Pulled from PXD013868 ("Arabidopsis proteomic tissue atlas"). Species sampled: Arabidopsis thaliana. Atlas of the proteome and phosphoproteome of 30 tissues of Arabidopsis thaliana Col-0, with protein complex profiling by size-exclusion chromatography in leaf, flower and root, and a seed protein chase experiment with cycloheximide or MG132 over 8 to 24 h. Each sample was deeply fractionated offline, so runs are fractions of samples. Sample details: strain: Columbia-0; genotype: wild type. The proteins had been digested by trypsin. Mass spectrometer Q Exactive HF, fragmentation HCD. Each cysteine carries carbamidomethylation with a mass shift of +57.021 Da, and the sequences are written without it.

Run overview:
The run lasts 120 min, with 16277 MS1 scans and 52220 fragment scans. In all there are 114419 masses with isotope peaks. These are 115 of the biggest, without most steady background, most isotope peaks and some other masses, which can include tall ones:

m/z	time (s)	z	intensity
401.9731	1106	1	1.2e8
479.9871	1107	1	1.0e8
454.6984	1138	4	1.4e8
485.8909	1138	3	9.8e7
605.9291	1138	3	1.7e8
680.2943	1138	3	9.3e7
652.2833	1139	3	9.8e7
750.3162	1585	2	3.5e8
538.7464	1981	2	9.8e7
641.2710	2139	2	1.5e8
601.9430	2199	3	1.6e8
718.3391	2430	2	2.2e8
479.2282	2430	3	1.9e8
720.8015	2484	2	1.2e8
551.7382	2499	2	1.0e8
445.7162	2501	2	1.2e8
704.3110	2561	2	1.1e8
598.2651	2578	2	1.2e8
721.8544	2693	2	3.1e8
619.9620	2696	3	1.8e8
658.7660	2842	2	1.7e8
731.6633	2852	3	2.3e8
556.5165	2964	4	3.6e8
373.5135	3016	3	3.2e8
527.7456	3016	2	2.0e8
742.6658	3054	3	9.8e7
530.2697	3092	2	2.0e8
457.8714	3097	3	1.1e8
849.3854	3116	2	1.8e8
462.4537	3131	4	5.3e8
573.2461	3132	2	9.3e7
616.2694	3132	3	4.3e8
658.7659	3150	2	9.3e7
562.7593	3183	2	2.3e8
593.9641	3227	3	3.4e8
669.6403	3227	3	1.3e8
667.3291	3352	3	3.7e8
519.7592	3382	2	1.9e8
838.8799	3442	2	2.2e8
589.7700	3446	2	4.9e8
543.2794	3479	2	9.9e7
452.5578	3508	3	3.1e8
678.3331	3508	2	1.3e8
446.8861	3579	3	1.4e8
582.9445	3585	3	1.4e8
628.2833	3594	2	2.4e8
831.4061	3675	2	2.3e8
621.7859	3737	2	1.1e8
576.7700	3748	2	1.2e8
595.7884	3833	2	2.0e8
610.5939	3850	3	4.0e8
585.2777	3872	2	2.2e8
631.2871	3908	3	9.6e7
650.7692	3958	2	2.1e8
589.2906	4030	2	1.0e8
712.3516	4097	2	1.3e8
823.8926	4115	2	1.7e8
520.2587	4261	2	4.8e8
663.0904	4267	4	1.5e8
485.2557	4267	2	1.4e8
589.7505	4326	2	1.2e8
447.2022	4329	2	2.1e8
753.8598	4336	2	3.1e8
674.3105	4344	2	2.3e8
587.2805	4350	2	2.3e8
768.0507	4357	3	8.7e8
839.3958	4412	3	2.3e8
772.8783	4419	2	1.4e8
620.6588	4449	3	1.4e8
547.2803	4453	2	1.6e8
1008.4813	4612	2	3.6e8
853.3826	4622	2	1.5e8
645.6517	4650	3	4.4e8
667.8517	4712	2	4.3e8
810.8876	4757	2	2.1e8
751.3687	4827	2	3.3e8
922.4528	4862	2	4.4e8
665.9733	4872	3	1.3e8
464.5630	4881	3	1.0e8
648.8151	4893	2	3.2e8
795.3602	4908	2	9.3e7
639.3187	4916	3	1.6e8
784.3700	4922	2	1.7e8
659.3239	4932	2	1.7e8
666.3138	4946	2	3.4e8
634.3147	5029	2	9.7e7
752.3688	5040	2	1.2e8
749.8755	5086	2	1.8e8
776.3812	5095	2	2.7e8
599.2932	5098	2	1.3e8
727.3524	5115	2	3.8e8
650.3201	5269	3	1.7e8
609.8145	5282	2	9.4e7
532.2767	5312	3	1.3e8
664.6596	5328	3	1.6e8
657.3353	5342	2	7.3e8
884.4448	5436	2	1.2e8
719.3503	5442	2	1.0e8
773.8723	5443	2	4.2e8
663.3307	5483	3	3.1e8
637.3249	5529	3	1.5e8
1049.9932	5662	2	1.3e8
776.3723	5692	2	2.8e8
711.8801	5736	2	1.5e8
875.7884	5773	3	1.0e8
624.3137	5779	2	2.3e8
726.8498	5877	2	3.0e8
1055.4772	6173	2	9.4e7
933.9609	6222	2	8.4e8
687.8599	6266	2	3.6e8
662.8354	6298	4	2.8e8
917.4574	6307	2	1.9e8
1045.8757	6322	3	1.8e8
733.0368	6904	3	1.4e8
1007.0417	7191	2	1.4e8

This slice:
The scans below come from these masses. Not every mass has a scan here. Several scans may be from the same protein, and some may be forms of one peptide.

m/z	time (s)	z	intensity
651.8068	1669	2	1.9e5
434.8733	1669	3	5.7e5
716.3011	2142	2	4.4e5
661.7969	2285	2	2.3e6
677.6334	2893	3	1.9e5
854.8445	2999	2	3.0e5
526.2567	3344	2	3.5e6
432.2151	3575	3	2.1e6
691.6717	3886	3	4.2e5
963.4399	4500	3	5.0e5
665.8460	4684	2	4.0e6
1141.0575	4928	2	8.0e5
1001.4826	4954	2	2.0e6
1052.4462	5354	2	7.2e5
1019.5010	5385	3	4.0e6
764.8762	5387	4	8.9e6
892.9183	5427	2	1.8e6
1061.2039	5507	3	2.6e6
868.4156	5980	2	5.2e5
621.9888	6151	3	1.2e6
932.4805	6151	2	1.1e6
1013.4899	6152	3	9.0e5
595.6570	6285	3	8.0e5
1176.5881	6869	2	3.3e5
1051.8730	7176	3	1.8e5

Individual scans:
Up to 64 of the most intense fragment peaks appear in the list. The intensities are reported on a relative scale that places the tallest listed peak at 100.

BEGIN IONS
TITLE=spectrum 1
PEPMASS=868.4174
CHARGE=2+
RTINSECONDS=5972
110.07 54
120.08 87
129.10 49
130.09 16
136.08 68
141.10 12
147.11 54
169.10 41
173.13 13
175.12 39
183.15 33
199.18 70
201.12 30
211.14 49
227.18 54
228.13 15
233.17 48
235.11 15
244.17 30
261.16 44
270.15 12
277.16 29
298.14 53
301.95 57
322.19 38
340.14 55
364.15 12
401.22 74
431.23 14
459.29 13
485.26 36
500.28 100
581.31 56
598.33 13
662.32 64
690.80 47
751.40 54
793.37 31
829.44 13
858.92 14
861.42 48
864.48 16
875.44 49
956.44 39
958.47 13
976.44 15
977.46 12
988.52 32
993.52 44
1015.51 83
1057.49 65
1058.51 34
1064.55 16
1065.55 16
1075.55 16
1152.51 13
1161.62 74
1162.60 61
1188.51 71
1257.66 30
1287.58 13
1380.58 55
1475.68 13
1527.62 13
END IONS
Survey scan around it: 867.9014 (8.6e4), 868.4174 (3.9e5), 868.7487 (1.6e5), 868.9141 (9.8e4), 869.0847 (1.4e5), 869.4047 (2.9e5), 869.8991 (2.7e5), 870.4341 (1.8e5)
Explained peaks: 120.08 [immonium F], 136.08 [immonium Y], 175.12 [y1], 233.17 [a2], 261.16 [b2], 322.19 [y2], 431.23 [b4-H2O], 662.32 [y5], 793.37 [y6], 956.44 [y7], 1057.49 [y8], 1188.51 [y9], 1287.58 [y10], 1475.68 [y12]
Potential peptides:
#1 IFSTVMTYMPQDFR, probability 99%

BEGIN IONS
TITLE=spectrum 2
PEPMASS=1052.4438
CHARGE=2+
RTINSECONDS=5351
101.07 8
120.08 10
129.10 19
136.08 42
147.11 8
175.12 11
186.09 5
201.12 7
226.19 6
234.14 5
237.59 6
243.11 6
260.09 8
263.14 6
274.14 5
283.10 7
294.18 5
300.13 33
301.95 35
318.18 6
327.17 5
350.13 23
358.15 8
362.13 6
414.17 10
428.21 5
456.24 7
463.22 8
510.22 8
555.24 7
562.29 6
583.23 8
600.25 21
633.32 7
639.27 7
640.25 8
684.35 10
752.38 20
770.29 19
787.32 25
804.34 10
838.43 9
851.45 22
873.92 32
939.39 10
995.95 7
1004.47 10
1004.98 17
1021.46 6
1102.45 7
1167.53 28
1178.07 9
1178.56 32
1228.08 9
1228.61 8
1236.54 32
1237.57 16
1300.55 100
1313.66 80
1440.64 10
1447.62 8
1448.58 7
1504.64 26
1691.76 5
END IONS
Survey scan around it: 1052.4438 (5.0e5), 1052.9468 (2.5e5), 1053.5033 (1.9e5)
Explained peaks: 101.07 [immonium Q], 120.08 [immonium F], 129.10 [y1-H2O], 136.08 [immonium Y], 147.11 [y1], 234.14 [y2], 283.10 [b3-NH3], 300.13 [b3], 358.15 [int(NWG)], 414.17 [b4], 510.22 [y4], 583.23 [b5-NH3], 600.25 [b5], 640.25 [b6-NH3], 787.32 [b7-NH3], 804.34 [b7], 939.39 [y7], 1102.45 [y8], 1236.54 [y10-CH4SO], 1300.55 [y10], 1440.64 [y12-CH4SO], 1447.62 [y11], 1504.64 [y12]
Potential peptides:
#1 NGQNWGFPTYNWEEM[Oxidation]SK, probability 99%

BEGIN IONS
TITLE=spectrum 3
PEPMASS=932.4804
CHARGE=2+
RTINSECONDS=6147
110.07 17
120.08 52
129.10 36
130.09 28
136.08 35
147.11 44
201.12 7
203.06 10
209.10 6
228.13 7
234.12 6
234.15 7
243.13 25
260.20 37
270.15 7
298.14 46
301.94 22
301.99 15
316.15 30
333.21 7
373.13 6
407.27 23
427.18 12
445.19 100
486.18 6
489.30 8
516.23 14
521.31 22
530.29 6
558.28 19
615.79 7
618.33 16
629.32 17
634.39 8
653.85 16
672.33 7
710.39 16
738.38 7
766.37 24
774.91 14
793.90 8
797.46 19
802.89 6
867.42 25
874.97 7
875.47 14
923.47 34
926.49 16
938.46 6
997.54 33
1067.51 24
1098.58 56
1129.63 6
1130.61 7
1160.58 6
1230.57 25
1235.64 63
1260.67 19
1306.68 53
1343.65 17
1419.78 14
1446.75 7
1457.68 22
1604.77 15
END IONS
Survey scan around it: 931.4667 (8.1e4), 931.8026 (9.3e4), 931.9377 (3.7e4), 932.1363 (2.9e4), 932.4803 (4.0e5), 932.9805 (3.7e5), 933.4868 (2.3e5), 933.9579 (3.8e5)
Explained peaks: 110.07 [immonium H], 120.08 [immonium F], 129.10 [y1-H2O], 130.09 [y1-NH3], 136.08 [immonium Y], 147.11 [y1], 201.12 [int(SL)], 203.06 [b2], 209.10 [int(AH)], 228.13 [int(LN)], 243.13 [int(LE)], 260.20 [y2], 298.14 [b3-H2O], 316.15 [b3], 407.27 [y3], 427.18 [b4-H2O], 445.19 [b4], 521.31 [y4], 558.28 [b5], 615.79 [b11++], 618.33 [y10++], 629.32 [b6], 634.39 [y5], 653.85 [y11++], 672.33 [b12++], 710.39 [y12++], 738.38 [a7], 766.37 [b7], 774.91 [y13++], 797.46 [y6], 802.89 [b14++], 867.42 [b8], 874.97 [y15++], 923.47 [precursor-H2O++], 926.49 [y7], 938.46 [b9], 997.54 [y8], 1067.51 [b10], 1098.58 [y9], 1230.57 [b11], 1235.64 [y10], 1306.68 [y11], 1343.65 [b12], 1419.78 [y12], 1457.68 [b13], 1604.77 [b14]
Potential peptides:
#1 DSLEIAHTAEYLNFLK, probability 99%

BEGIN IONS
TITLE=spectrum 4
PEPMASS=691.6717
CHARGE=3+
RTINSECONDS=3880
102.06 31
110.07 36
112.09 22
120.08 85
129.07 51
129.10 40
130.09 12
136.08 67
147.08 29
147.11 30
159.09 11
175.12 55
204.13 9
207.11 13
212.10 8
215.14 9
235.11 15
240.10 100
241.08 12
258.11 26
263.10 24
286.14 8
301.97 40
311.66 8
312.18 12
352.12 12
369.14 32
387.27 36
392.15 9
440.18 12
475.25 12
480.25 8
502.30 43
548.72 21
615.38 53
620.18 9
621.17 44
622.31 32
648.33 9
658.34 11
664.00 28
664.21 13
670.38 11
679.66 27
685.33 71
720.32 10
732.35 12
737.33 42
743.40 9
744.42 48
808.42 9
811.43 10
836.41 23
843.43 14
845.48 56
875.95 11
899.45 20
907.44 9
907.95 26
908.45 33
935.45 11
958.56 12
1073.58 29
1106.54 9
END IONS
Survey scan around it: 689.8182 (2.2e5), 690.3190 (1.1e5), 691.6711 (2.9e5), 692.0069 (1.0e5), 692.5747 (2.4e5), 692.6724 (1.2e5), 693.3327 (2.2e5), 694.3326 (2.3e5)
Explained peaks: 102.06 [a1], 110.07 [immonium H], 112.09 [immonium R-NH3], 175.12 [y1], 215.14 [int(IT)], 240.10 [b2-H2O], 241.08 [b2-NH3], 258.11 [b2], 369.14 [b3-H2O], 387.27 [y3], 440.18 [b4-H2O], 502.30 [y4], 548.72 [b9-H2O++], 615.38 [y5], 685.33 [precursor-H2O+++], 720.32 [b12-H2O++], 743.40 [y12++], 744.42 [y6], 811.43 [y14-CH4SO++], 843.43 [y14++], 845.48 [y7], 875.95 [y15-CH4SO++], 899.45 [y15-NH3++], 907.95 [y15++], 908.45 [y15++ iso1], 958.56 [y8], 1073.58 [y9]
Potential peptides:
#1 EQEAEM[Oxidation]HKDITELDVLR selected as M+1, probability 98%

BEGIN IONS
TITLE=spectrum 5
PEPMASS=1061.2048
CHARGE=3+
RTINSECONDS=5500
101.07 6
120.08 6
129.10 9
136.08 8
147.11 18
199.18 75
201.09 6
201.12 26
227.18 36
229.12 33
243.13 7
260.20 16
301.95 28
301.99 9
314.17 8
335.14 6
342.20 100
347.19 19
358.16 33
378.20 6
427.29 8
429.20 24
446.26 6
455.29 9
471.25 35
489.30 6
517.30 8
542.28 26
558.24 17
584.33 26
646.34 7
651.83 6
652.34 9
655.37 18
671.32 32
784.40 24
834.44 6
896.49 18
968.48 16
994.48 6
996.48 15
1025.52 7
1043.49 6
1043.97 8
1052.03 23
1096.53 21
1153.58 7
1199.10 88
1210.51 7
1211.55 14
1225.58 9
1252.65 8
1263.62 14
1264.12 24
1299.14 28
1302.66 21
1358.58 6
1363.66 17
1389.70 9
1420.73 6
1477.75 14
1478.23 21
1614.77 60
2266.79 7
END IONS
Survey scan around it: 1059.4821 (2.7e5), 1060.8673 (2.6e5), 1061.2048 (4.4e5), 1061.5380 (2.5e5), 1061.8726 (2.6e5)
Explained peaks: 101.07 [immonium Q], 120.08 [immonium F], 129.10 [y1-H2O], 147.11 [y1], 199.18 [a2], 201.09 [int(EA)], 201.12 [int(ID-CO)], 227.18 [b2], 229.12 [int(ID)], 243.13 [int(LE)], 314.17 [int(LEA)], 342.20 [b3], 347.19 [y3], 358.16 [int(DLE)], 427.29 [a4], 429.20 [int(DLEA)], 446.26 [y4], 455.29 [b4], 471.25 [int(IDLE)], 517.30 [y5], 584.33 [b5], 646.34 [y6], 651.83 [y12++], 652.34 [y12++ iso1], 655.37 [b6], 784.40 [b7], 1199.10 [y22++], 1263.62 [y23++], 1264.12 [y23++ iso1], 1299.14 [y24++], 1302.66 [y12], 1363.66 [y25++]
Potential peptides:
#1 LIDLEAEPCEVRPAVGEPAFNQVEAVAEK selected as M+1, probability 90%

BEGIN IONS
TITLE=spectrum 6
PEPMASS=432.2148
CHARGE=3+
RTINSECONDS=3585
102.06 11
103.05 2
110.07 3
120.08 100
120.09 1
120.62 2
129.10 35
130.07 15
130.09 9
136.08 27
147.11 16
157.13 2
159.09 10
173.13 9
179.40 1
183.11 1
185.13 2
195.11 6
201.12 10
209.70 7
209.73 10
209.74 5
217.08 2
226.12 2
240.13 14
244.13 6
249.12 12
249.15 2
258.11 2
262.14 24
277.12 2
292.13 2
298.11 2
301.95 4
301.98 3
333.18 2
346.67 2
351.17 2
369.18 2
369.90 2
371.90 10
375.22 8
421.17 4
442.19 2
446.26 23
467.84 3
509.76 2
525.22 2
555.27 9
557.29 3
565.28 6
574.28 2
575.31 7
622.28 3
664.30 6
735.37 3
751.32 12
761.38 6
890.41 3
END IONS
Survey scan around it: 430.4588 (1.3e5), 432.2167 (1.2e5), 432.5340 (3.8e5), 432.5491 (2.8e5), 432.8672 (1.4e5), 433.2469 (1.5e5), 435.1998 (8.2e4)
Explained peaks: 102.06 [immonium E], 120.08 [immonium F], 129.10 [y1-H2O], 130.09 [y1-NH3], 147.11 [y1], 157.13 [int(AL-CO)], 159.09 [immonium W], 185.13 [int(AL)], 244.13 [y2-H2O], 249.12 [a2], 262.14 [y2], 277.12 [b2], 375.22 [y3], 446.26 [y4], 509.76 [y8++], 557.29 [y5-H2O], 565.28 [y9-H2O++], 574.28 [y9++], 575.31 [y5], 761.38 [y6], 890.41 [y7]
Potential peptides:
#1 FEKEWEALDK, probability 99%

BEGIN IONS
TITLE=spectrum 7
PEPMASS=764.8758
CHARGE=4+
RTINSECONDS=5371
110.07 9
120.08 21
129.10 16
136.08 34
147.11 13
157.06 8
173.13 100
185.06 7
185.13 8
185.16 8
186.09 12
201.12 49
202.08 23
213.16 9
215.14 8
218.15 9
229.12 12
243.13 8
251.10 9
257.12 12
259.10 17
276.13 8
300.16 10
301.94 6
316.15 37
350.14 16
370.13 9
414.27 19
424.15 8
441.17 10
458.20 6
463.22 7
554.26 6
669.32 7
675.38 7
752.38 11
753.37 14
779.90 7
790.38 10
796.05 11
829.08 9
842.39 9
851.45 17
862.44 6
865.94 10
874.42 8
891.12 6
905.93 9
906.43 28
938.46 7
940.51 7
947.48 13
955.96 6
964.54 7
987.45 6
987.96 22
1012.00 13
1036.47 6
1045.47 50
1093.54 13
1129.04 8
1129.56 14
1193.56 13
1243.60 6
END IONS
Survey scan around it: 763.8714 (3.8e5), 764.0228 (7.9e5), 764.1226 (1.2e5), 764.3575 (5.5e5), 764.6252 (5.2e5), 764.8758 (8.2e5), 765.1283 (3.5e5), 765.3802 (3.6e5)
Explained peaks: 110.07 [immonium H], 129.10 [y1-H2O], 136.08 [immonium Y], 147.11 [y1], 185.06 [b2-NH3], 201.12 [y2-NH3], 202.08 [b2], 218.15 [y2], 257.12 [int(GQA)], 259.10 [b3], 300.16 [int(VEA)], 370.13 [b4-NH3], 414.27 [y4], 441.17 [b5-NH3], 458.20 [b5], 463.22 [int(VEAY)], 554.26 [b6-NH3], 779.90 [y14++], 796.05 [y21+++], 829.08 [y22+++], 865.94 [y16++], 938.46 [y17-H2O++], 940.51 [y8], 947.48 [y17++], 1012.00 [y18++], 1093.54 [y19++], 1129.04 [y20++], 1193.56 [y21++]
Potential peptides:
#1 SNGQALVEAYEYTAHSSVAHSYYLPVAK selected as M+1, probability 98%

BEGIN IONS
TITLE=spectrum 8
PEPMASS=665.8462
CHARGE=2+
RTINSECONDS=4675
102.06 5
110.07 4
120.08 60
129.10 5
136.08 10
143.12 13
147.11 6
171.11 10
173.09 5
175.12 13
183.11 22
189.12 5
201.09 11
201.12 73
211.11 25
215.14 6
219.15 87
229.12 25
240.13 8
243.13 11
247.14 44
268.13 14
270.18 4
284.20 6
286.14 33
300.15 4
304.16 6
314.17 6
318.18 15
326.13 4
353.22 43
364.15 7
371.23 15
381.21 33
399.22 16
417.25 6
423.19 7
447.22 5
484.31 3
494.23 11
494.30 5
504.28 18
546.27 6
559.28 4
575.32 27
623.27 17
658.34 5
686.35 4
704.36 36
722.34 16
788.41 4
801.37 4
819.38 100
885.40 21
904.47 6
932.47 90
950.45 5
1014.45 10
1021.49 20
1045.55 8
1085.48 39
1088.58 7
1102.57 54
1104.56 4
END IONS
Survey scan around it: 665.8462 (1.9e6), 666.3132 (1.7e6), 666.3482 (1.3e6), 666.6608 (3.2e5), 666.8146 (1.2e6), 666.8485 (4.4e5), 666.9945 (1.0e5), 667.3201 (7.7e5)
Explained peaks: 102.06 [a1], 143.12 [int(GL-CO)], 171.11 [int(GL)], 175.12 [y1], 201.12 [a2], 211.11 [b2-H2O], 215.14 [int(LE-CO)], 229.12 [b2], 243.13 [int(LE)], 268.13 [b3-H2O], 270.18 [int(VGL)], 284.20 [int(GLL)], 286.14 [b3], 304.16 [y2], 371.23 [a4], 381.21 [b4-H2O], 399.22 [b4], 417.25 [y3], 494.30 [b5-H2O], 504.28 [y4], 575.32 [y5], 686.35 [y6-H2O], 704.36 [y6], 801.37 [y7-H2O], 819.38 [y7], 932.47 [y8], 1045.55 [y9], 1102.57 [y10]
Potential peptides:
#1 EVGLLDEASLER, probability 99%

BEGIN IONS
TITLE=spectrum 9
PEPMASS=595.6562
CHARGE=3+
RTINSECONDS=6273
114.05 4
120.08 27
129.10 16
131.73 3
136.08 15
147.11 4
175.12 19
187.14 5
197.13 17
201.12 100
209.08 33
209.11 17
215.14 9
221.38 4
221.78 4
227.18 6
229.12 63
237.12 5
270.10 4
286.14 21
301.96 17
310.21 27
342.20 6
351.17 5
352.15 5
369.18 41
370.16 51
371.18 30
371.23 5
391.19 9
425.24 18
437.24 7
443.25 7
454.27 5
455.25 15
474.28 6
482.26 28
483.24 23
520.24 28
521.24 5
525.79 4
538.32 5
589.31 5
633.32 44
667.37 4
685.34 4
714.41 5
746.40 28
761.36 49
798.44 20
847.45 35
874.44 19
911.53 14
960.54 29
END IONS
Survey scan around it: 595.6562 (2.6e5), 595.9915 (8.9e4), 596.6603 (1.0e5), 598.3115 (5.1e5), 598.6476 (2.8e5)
Explained peaks: 175.12 [y1], 474.28 [y3], 589.31 [y4], 685.34 [b7], 761.36 [y6], 798.44 [b8], 874.44 [y7], 911.53 [b9]
Potential peptides:
#1 VKDGDLGLLLGDDWIR, probability 90%

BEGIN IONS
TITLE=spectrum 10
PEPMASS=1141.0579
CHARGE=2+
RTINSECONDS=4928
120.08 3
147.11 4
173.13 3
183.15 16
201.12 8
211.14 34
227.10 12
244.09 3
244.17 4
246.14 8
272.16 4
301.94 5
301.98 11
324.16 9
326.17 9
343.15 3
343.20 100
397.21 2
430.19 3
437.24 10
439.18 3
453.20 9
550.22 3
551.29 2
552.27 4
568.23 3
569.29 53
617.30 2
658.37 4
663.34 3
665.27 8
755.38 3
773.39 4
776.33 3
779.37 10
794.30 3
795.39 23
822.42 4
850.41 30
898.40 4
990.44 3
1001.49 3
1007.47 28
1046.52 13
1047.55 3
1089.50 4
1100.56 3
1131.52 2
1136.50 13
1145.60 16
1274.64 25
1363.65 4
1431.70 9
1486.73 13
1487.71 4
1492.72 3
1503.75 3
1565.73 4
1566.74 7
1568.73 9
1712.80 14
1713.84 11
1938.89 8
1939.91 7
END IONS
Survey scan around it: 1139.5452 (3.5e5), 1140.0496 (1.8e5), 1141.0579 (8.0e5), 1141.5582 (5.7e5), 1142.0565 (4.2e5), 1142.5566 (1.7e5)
Explained peaks: 183.15 [int(PL-CO)], 211.14 [int(PL)], 227.10 [int(EP)], 246.14 [y2], 324.16 [int(PEP)], 326.17 [y3-NH3], 343.20 [y3], 437.24 [int(PEPL)], 439.18 [int(EPDP)], 453.20 [int(PEPE)], 551.29 [y5-H2O], 552.27 [y5-NH3], 569.29 [y5], 663.34 [int(PEPEPL)], 665.27 [int(PDPEPE)], 779.37 [b6], 795.39 [y7], 822.42 [a7], 850.41 [b7], 990.44 [y9-NH3], 1007.47 [y9], 1046.52 [b9], 1136.50 [y10], 1145.60 [b10], 1274.64 [b11], 1431.70 [y13], 1486.73 [b13], 1566.74 [b14-NH3], 1712.80 [b15], 1938.89 [b17]
Potential peptides:
#1 YKVDCIAPVVEPDPEPEPLN, probability 90%
Likely also present: SLAAEESVEFDVEVDNSGRPK (2+), giving 147.11 [y1], 201.12 [b2], 244.17 [y2], 272.16 [b3], 658.37 [y6], 773.39 [y7], 1001.49 [y9]

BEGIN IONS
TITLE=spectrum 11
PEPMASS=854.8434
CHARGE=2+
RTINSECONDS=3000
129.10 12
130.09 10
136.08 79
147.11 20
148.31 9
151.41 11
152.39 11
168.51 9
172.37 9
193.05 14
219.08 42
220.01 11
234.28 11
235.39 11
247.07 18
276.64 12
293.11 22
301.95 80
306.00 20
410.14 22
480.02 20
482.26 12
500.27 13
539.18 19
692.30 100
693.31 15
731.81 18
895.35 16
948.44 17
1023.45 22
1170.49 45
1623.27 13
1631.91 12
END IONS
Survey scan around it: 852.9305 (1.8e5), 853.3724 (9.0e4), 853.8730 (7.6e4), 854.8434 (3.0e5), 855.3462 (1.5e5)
Explained peaks: 129.10 [y1-H2O], 130.09 [y1-NH3], 136.08 [immonium Y], 147.11 [y1], 219.08 [a2], 247.07 [b2], 293.11 [int(YE)], 410.14 [b3], 539.18 [b4], 731.81 [y11++], 895.35 [y7], 1023.45 [y8], 1170.49 [y9]
Potential peptides:
#1 DMYEFKEDCNTEK, probability 99%

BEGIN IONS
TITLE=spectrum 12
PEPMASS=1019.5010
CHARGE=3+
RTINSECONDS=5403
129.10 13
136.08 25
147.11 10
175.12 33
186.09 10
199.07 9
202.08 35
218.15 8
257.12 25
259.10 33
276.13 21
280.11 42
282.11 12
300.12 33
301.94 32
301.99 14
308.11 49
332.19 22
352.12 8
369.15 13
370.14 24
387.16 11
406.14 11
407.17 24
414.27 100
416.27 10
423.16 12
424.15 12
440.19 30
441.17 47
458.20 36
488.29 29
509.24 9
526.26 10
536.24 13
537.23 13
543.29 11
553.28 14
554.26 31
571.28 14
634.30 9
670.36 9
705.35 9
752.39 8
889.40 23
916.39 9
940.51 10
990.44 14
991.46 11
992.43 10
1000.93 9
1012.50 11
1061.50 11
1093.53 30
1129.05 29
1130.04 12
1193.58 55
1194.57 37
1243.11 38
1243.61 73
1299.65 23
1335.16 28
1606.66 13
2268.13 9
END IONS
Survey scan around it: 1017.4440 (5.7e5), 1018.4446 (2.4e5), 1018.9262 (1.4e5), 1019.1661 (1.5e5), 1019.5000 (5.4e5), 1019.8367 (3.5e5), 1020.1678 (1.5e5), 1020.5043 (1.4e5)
Explained peaks: 129.10 [y1-H2O], 136.08 [immonium Y], 147.11 [y1], 186.09 [int(GQ)], 202.08 [b2], 218.15 [y2], 257.12 [int(GQA)], 259.10 [b3], 369.15 [b4-H2O], 370.14 [b4-NH3], 387.16 [b4], 414.27 [y4], 440.19 [b5-H2O], 441.17 [b5-NH3], 458.20 [b5], 543.29 [a6], 553.28 [b6-H2O], 554.26 [b6-NH3], 571.28 [b6], 670.36 [b7], 940.51 [y8], 1093.53 [y19++], 1129.05 [y20++], 1193.58 [y21++], 1243.11 [y22++], 1243.61 [y22++ iso1], 1299.65 [y23++], 1335.16 [y24++]
Potential peptides:
#1 SNGQALVEAYEYTAHSSVAHSYYLPVAK selected as M+1, probability 90%

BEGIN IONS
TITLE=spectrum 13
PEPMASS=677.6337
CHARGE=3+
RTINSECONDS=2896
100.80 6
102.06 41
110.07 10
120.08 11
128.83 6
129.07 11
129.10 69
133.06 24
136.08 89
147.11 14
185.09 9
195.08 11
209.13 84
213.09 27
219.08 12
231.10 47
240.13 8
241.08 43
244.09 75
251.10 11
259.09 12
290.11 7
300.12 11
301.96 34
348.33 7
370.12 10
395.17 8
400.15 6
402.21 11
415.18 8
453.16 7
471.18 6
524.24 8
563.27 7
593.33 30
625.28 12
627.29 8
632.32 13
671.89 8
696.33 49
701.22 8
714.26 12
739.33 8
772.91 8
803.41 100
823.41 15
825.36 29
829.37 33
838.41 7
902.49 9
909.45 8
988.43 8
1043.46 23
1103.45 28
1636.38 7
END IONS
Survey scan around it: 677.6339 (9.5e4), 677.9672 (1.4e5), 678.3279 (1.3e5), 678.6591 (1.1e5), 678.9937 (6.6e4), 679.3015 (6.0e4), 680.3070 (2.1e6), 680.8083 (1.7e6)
Explained peaks: 102.06 [immonium E], 129.10 [y1-H2O], 136.08 [immonium Y], 147.11 [y1], 244.09 [b2], 415.18 [b7++], 524.24 [y4], 625.28 [y5], 632.32 [y6-CH4SO], 696.33 [y6], 825.36 [y7], 829.37 [b7], 988.43 [y8], 1043.46 [b9], 1103.45 [y9]
Potential peptides:
#1 N[Deamidated]QLDKNDVDYEATM[Oxidation]ETK, probability 70%
#2 NQ[Deamidated]LDKNDVDYEATM[Oxidation]ETK, probability 30%
These differ only in where the modification sits.

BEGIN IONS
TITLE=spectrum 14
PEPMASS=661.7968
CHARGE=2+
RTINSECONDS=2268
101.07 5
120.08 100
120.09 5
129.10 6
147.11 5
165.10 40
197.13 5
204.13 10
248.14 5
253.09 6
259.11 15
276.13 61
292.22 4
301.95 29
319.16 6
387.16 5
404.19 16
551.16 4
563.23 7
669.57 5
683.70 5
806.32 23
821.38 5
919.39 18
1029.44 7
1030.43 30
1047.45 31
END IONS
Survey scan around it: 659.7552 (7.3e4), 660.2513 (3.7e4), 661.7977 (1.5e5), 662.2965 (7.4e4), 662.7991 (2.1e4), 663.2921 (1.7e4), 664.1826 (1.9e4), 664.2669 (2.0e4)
Explained peaks: 101.07 [immonium Q], 120.08 [immonium F], 129.10 [y1-H2O], 147.11 [y1], 204.13 [y2], 248.14 [a2], 259.11 [b2-NH3], 276.13 [b2], 319.16 [y3], 387.16 [b3-NH3], 404.19 [b3], 563.23 [y5], 806.32 [y7], 919.39 [y8], 1029.44 [y9-H2O], 1030.43 [y9-NH3]
Potential peptides:
#1 FQQLDQDEDGK, probability 99%

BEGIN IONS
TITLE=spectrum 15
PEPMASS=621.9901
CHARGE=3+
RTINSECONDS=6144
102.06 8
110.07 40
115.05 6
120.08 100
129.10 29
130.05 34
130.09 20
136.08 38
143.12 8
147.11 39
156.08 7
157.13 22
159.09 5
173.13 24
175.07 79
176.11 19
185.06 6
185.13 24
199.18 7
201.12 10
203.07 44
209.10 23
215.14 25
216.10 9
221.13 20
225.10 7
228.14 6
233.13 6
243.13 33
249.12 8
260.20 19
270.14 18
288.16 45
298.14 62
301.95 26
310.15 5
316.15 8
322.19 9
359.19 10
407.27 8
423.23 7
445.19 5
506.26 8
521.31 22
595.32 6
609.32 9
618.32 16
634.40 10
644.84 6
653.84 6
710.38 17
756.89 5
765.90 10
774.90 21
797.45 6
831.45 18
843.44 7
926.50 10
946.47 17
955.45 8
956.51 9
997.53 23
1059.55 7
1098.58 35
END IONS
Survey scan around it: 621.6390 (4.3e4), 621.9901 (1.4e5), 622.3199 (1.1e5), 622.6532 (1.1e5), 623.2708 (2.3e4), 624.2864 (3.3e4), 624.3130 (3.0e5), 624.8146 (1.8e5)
Same neutral mass as scan 3, in a different charge state and at about the same time. The peaks in common include scan 3's y6, y7, y8, y9, y10++, y11++, y12++ and y13++.
Explained peaks: 102.06 [immonium E], 110.07 [immonium H], 120.08 [immonium F], 129.10 [y1-H2O], 130.09 [y1-NH3], 136.08 [immonium Y], 147.11 [y1], 157.13 [int(IA-CO)], 173.13 [int(SL-CO)], 175.07 [a2], 185.06 [b2-H2O], 185.13 [int(IA)], 201.12 [int(SL)], 203.07 [b2], 209.10 [int(AH)], 215.14 [int(LE-CO)], 228.14 [int(LN)], 243.13 [int(LE)], 260.20 [y2], 288.16 [a3], 298.14 [b3-H2O], 310.15 [int(AHT)], 316.15 [b3], 322.19 [int(IAH)], 407.27 [y3], 423.23 [int(IAHT)], 445.19 [b4], 521.31 [y4], 609.32 [y10-H2O++], 618.32 [y10++], 634.40 [y5], 644.84 [y11-H2O++], 653.84 [y11++], 710.38 [y12++], 765.90 [y13-H2O++], 774.90 [y13++], 797.45 [y6], 831.45 [y14++], 926.50 [y7], 997.53 [y8], 1098.58 [y9]
Potential peptides:
#1 DSLEIAHTAEYLNFLK, probability 99%

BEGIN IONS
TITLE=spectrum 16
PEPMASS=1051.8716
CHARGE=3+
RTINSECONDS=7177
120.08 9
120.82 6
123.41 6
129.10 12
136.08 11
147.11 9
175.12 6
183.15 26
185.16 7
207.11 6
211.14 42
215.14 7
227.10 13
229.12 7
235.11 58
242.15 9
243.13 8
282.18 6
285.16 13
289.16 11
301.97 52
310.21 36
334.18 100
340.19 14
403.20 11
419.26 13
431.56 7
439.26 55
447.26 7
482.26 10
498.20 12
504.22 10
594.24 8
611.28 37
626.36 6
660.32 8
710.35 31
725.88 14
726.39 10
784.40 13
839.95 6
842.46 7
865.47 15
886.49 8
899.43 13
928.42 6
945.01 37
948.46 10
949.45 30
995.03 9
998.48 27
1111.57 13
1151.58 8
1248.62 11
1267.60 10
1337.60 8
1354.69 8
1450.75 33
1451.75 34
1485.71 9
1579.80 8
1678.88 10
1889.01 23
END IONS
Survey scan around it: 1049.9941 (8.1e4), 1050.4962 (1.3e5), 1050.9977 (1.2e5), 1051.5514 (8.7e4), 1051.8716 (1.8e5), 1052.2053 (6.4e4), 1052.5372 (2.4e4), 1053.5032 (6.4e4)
Explained peaks: 120.08 [immonium F], 136.08 [immonium Y], 175.12 [y1], 215.14 [a2], 243.13 [b2], 334.18 [b6++], 482.26 [y7++], 784.40 [b14-H2O++], 839.95 [y14++], 1248.62 [y10], 1354.69 [y23++], 1678.88 [y14]
Potential peptides:
#1 ELSLHSIGSKQEYIVMSDGLFRAMPWR selected as M+3, probability 60%
#2 another sequence or form, probability 40%

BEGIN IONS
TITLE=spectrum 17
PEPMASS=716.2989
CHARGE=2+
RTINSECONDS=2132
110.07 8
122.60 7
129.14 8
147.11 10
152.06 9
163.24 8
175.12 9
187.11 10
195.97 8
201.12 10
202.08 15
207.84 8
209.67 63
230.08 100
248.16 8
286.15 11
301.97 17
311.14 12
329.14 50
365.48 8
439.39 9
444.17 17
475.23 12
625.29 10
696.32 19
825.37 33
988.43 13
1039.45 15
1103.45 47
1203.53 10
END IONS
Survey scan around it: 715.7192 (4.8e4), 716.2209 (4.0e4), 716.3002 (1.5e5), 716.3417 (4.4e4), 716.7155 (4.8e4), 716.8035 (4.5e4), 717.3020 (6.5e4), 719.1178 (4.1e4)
Explained peaks: 147.11 [y1], 202.08 [a2], 230.08 [b2], 248.16 [y2], 311.14 [b3-H2O], 329.14 [b3], 444.17 [b4], 625.29 [y5], 696.32 [y6], 825.37 [y7], 988.43 [y8], 1039.45 [y9-CH4SO], 1103.45 [y9]
Potential peptides:
#1 NDVDYEATM[Oxidation]ETK, probability 99%

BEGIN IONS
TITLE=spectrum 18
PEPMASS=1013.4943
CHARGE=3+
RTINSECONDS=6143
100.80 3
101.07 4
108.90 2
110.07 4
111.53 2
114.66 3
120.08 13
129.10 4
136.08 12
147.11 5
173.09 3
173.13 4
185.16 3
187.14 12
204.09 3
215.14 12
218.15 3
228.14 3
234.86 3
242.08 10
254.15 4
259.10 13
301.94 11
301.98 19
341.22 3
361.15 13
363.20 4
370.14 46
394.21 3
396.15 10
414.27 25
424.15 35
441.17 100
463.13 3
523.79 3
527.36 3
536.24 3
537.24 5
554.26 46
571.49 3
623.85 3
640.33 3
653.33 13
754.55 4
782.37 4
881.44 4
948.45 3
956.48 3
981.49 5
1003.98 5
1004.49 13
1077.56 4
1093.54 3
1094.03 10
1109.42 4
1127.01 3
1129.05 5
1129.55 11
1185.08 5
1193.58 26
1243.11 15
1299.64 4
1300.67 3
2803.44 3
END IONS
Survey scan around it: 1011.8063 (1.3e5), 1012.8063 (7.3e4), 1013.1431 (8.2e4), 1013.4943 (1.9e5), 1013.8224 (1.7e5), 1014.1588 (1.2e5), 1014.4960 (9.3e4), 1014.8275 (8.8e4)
Explained peaks: 101.07 [immonium Q], 110.07 [immonium H], 129.10 [y1-H2O], 136.08 [immonium Y], 147.11 [y1], 173.09 [int(TA)], 218.15 [y2], 242.08 [b3], 370.14 [b4], 414.27 [y4], 424.15 [b5-NH3], 441.17 [b5], 527.36 [y5], 536.24 [b6-H2O], 537.24 [b6-NH3], 554.26 [b6], 653.33 [b7], 782.37 [b8], 1093.54 [y19++], 1129.05 [y20++], 1129.55 [y20++ iso1], 1193.58 [y21++], 1243.11 [y22++], 1299.64 [y23++]
Potential peptides:
#1 SN[Ammonia-loss]GQALVEAYEYTAHSSVAHSYYLPVAK, probability 20%
#2 SNGQ[Ammonia-loss]ALVEAYEYTAHSSVAHSYYLPVAK, probability 15%
#3 another sequence or form, probability 65%
These differ only in where the modification sits.

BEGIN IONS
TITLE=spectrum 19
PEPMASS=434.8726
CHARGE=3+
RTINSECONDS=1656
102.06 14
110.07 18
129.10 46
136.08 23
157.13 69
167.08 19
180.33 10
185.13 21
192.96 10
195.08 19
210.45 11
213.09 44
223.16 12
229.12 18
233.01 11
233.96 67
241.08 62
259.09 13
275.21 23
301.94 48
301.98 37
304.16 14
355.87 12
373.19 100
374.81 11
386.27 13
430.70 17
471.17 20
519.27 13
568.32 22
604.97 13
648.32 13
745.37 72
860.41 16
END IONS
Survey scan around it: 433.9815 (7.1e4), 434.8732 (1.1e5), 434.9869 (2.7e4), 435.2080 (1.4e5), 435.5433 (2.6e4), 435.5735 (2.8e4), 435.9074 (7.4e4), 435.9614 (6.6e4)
Explained peaks: 102.06 [a1], 129.10 [y1-H2O], 241.08 [b2-H2O], 259.09 [b2], 275.21 [y2], 373.19 [y6++], 430.70 [y7++], 471.17 [int(DPEE)], 519.27 [y4], 648.32 [y5], 745.37 [y6], 860.41 [y7]
Potential peptides:
#1 EEAIDPEEDKK, probability 99%

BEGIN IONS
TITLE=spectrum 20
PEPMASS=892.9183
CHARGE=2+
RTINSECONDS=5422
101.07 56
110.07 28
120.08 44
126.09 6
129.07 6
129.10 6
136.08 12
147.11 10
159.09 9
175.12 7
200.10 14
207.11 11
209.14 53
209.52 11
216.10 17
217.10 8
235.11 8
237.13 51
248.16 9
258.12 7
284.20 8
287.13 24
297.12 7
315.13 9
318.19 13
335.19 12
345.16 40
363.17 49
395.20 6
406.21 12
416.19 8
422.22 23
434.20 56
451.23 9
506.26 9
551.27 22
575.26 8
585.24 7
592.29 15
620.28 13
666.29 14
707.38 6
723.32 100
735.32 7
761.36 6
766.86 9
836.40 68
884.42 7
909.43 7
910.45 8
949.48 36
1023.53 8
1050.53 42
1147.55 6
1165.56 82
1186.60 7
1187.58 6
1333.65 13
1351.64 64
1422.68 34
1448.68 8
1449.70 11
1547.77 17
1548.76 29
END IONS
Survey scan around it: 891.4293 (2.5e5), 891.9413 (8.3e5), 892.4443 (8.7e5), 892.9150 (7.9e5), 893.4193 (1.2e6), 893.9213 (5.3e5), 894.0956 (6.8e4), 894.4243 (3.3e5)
Explained peaks: 101.07 [immonium Q], 120.08 [immonium F], 129.10 [y1-H2O], 147.11 [y1], 159.09 [immonium W], 200.10 [int(QA)], 207.11 [a2], 216.10 [int(SQ)], 217.10 [b2-H2O], 235.11 [b2], 248.16 [y2], 258.12 [int(AW)], 284.20 [int(LLG)], 287.13 [int(SQA)], 335.19 [y3], 345.16 [b3-H2O], 363.17 [b3], 406.21 [a4], 416.19 [b4-H2O], 422.22 [y4], 434.20 [b4], 551.27 [y5], 592.29 [a5], 620.28 [b5], 666.29 [y6], 723.32 [y7], 735.32 [b6], 766.86 [y14-H2O++], 836.40 [y8], 949.48 [y9], 1050.53 [y10], 1147.55 [y11-H2O], 1165.56 [y11], 1351.64 [y12], 1422.68 [y13]
Potential peptides:
#1 FSQAWDTLLGDESSTK, probability 99%

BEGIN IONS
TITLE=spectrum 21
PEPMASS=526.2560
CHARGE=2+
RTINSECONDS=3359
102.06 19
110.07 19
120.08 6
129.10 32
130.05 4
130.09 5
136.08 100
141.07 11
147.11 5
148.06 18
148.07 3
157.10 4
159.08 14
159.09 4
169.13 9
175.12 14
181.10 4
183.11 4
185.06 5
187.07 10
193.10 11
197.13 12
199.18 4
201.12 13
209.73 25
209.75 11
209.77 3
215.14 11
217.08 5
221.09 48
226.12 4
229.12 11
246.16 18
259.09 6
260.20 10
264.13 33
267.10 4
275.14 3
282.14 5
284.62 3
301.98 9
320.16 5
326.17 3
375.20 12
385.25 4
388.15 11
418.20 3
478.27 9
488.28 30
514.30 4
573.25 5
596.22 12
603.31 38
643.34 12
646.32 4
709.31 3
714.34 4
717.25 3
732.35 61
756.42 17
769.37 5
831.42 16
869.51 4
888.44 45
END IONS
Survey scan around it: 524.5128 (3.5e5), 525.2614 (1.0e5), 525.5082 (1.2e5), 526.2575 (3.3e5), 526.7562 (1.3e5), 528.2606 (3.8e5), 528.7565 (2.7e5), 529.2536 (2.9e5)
Explained peaks: 102.06 [immonium E], 129.10 [int(GV-CO)], 136.08 [immonium Y], 157.10 [int(GV)], 175.12 [y1], 193.10 [a2], 201.12 [int(VE-CO)], 221.09 [b2], 229.12 [int(VE)], 246.16 [y2], 320.16 [b3], 375.20 [y3], 488.28 [y4], 603.31 [y5], 714.34 [y6-H2O], 732.35 [y6], 831.42 [y7], 888.44 [y8]
Potential peptides:
#1 YGVEDIEAR, probability 99%
Likely also present: M[Oxidation]HSSHLLLEEPIR (3+), giving 385.25 [y3], 514.30 [y4], 596.22 [b5], 643.34 [y5], 709.31 [b6], 756.42 [y6], 869.51 [y7]

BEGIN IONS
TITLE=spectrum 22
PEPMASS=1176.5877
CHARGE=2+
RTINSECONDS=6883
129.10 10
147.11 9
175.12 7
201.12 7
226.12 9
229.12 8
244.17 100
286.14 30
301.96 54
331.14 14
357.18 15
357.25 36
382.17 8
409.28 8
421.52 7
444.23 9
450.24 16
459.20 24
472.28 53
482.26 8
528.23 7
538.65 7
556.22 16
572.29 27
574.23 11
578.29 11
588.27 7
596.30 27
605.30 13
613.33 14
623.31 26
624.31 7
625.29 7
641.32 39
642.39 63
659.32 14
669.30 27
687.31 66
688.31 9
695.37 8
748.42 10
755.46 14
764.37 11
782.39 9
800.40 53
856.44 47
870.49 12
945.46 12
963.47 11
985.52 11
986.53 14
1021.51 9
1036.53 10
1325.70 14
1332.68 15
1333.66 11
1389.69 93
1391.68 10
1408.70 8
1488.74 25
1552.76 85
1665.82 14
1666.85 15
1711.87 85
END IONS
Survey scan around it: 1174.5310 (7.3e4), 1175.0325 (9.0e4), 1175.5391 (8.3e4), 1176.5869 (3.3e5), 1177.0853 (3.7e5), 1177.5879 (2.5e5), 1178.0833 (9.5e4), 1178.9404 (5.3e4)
Explained peaks: 129.10 [y1-H2O], 147.11 [y1], 201.12 [a2], 229.12 [b2], 244.17 [y2], 286.14 [b3], 331.14 [int(GCL)], 357.18 [b4], 357.25 [y3], 444.23 [int(GCLL)], 472.28 [y4], 556.22 [b6-H2O], 574.23 [b6], 623.31 [y11++], 642.39 [y6], 659.32 [a7], 669.30 [b7-H2O], 687.31 [b7], 755.46 [y7], 782.39 [b8-H2O], 800.40 [b8], 870.49 [y8], 945.46 [b9-H2O], 963.47 [b9], 985.52 [y9], 1325.70 [y13-CH4SO], 1332.68 [y12], 1389.69 [y13], 1552.76 [y14], 1665.82 [y15]
Potential peptides:
#1 DLGAGCLLYGSM[Oxidation]LDDIGIDLPK, probability 90%

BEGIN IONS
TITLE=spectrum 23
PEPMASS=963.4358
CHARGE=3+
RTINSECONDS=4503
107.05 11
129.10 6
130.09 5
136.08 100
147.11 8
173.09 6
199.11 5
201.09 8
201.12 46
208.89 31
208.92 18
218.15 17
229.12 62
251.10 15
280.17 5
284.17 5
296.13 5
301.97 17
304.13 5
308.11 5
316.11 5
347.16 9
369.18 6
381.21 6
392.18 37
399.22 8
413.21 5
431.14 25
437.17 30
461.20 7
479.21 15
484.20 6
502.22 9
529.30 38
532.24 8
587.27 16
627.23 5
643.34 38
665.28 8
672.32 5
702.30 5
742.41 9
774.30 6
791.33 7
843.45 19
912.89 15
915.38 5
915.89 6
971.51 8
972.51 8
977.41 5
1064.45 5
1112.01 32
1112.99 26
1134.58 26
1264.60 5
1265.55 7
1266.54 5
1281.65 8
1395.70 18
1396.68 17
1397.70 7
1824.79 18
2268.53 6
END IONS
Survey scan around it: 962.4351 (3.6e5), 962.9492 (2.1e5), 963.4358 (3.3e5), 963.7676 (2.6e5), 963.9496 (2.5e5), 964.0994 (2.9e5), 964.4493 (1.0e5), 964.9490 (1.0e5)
Explained peaks: 129.10 [y1-H2O], 130.09 [y1-NH3], 136.08 [immonium Y], 147.11 [y1], 199.11 [int(PT)], 201.12 [a2], 229.12 [b2], 251.10 [int(YS)], 284.17 [y2], 392.18 [b3], 399.22 [int(PTVT)], 413.21 [y3], 437.17 [int(YSAD)], 461.20 [b4-H2O], 479.21 [b4], 532.24 [b5-H2O], 587.27 [y5], 665.28 [b6], 702.30 [y6], 912.89 [y17++], 977.41 [y9], 1064.45 [y10], 1112.01 [y21++], 1824.79 [y17]
Potential peptides:
#1 DLYSADPTVTPVDFTSNSSTSDSSEHK selected as M+1, probability 90%

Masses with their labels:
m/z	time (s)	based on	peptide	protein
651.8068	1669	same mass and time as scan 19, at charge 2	EEAIDPEEDKK	CTN
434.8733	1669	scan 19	EEAIDPEEDKK	CTN
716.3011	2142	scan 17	NDVDYEATM[Oxidation]ETK	DPE2
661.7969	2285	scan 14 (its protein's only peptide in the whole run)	FQQLDQDEDGK	EF-hand domain-containing protein (A0A178V2T0) (rests on one peptide)
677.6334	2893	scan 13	N[Deamidated]QLDKNDVDYEATM[Oxidation]ETK (site uncertain)	DPE2
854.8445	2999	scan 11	DMYEFKEDCNTEK	DPE2
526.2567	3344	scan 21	YGVEDIEAR	EXO70B1
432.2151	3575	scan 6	FEKEWEALDK	CRWN3
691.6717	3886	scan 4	EQEAEM[Oxidation]HKDITELDVLR selected as M+1	CRWN3
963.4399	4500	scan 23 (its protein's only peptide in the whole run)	DLYSADPTVTPVDFTSNSSTSDSSEHK selected as M+1	NRPD3B (rests on one peptide)
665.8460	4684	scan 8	EVGLLDEASLER	CRWN3
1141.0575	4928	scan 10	YKVDCIAPVVEPDPEPEPLN	TOPTELOMERE.1
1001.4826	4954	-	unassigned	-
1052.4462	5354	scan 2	NGQNWGFPTYNWEEM[Oxidation]SK	DPE2
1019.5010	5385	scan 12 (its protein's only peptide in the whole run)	SNGQALVEAYEYTAHSSVAHSYYLPVAK selected as M+1	PDIL5-4 (rests on one peptide)
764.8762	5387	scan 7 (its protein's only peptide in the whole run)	SNGQALVEAYEYTAHSSVAHSYYLPVAK selected as M+1	PDIL5-4 (rests on one peptide)
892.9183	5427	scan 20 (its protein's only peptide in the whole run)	FSQAWDTLLGDESSTK	ABCC8 (rests on one peptide)
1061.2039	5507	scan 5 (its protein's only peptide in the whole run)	LIDLEAEPCEVRPAVGEPAFNQVEAVAEK selected as M+1	PPK2 (rests on one peptide)
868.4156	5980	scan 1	IFSTVMTYMPQDFR	TOPTELOMERE.1
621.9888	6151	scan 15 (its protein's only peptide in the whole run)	DSLEIAHTAEYLNFLK	Uncharacterized protein (A0A5S9WZ03) (rests on one peptide)
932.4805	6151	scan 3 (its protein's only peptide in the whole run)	DSLEIAHTAEYLNFLK	Uncharacterized protein (A0A5S9WZ03) (rests on one peptide)
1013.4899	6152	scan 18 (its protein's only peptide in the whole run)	SN[Ammonia-loss]GQALVEAYEYTAHSSVAHSYYLPVAK (only a guess)	PDIL5-4, if the peptide is right (rests on one peptide)
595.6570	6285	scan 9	VKDGDLGLLLGDDWIR	EXO70B1
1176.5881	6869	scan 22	DLGAGCLLYGSM[Oxidation]LDDIGIDLPK	EIF(ISO)4G2
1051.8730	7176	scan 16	ELSLHSIGSKQEYIVMSDGLFRAMPWR selected as M+3 (uncertain)	DPE2, if the peptide is right

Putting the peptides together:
- Scans 1 and 10: 2 peptides of Retinal-binding protein (TOPTELOMERE.1, F4K7W6). These scans cover residues 137-150 and 460-479 of its 479 residues.
- Scans 2, 11, 13 and 17: 4 peptides of 4-alpha-glucanotransferase DPE2 (DPE2, Q8RXD9). These scans cover residues 364-380, 524-540 and 640-652 of its 955 residues. Scan 16 may belong here too.
- Scans 4, 6 and 8: 3 peptides of Protein CROWDED NUCLEI 3 (CRWN3, Q9CA42). These scans cover residues 46-57, 532-541 and 680-696 of its 1085 residues.
- Scans 9 and 21: 2 peptides of Exocyst complex component EXO70B1 (EXO70B1, Q9FGH9). These scans cover residues 480-495 and 603-611 of its 624 residues.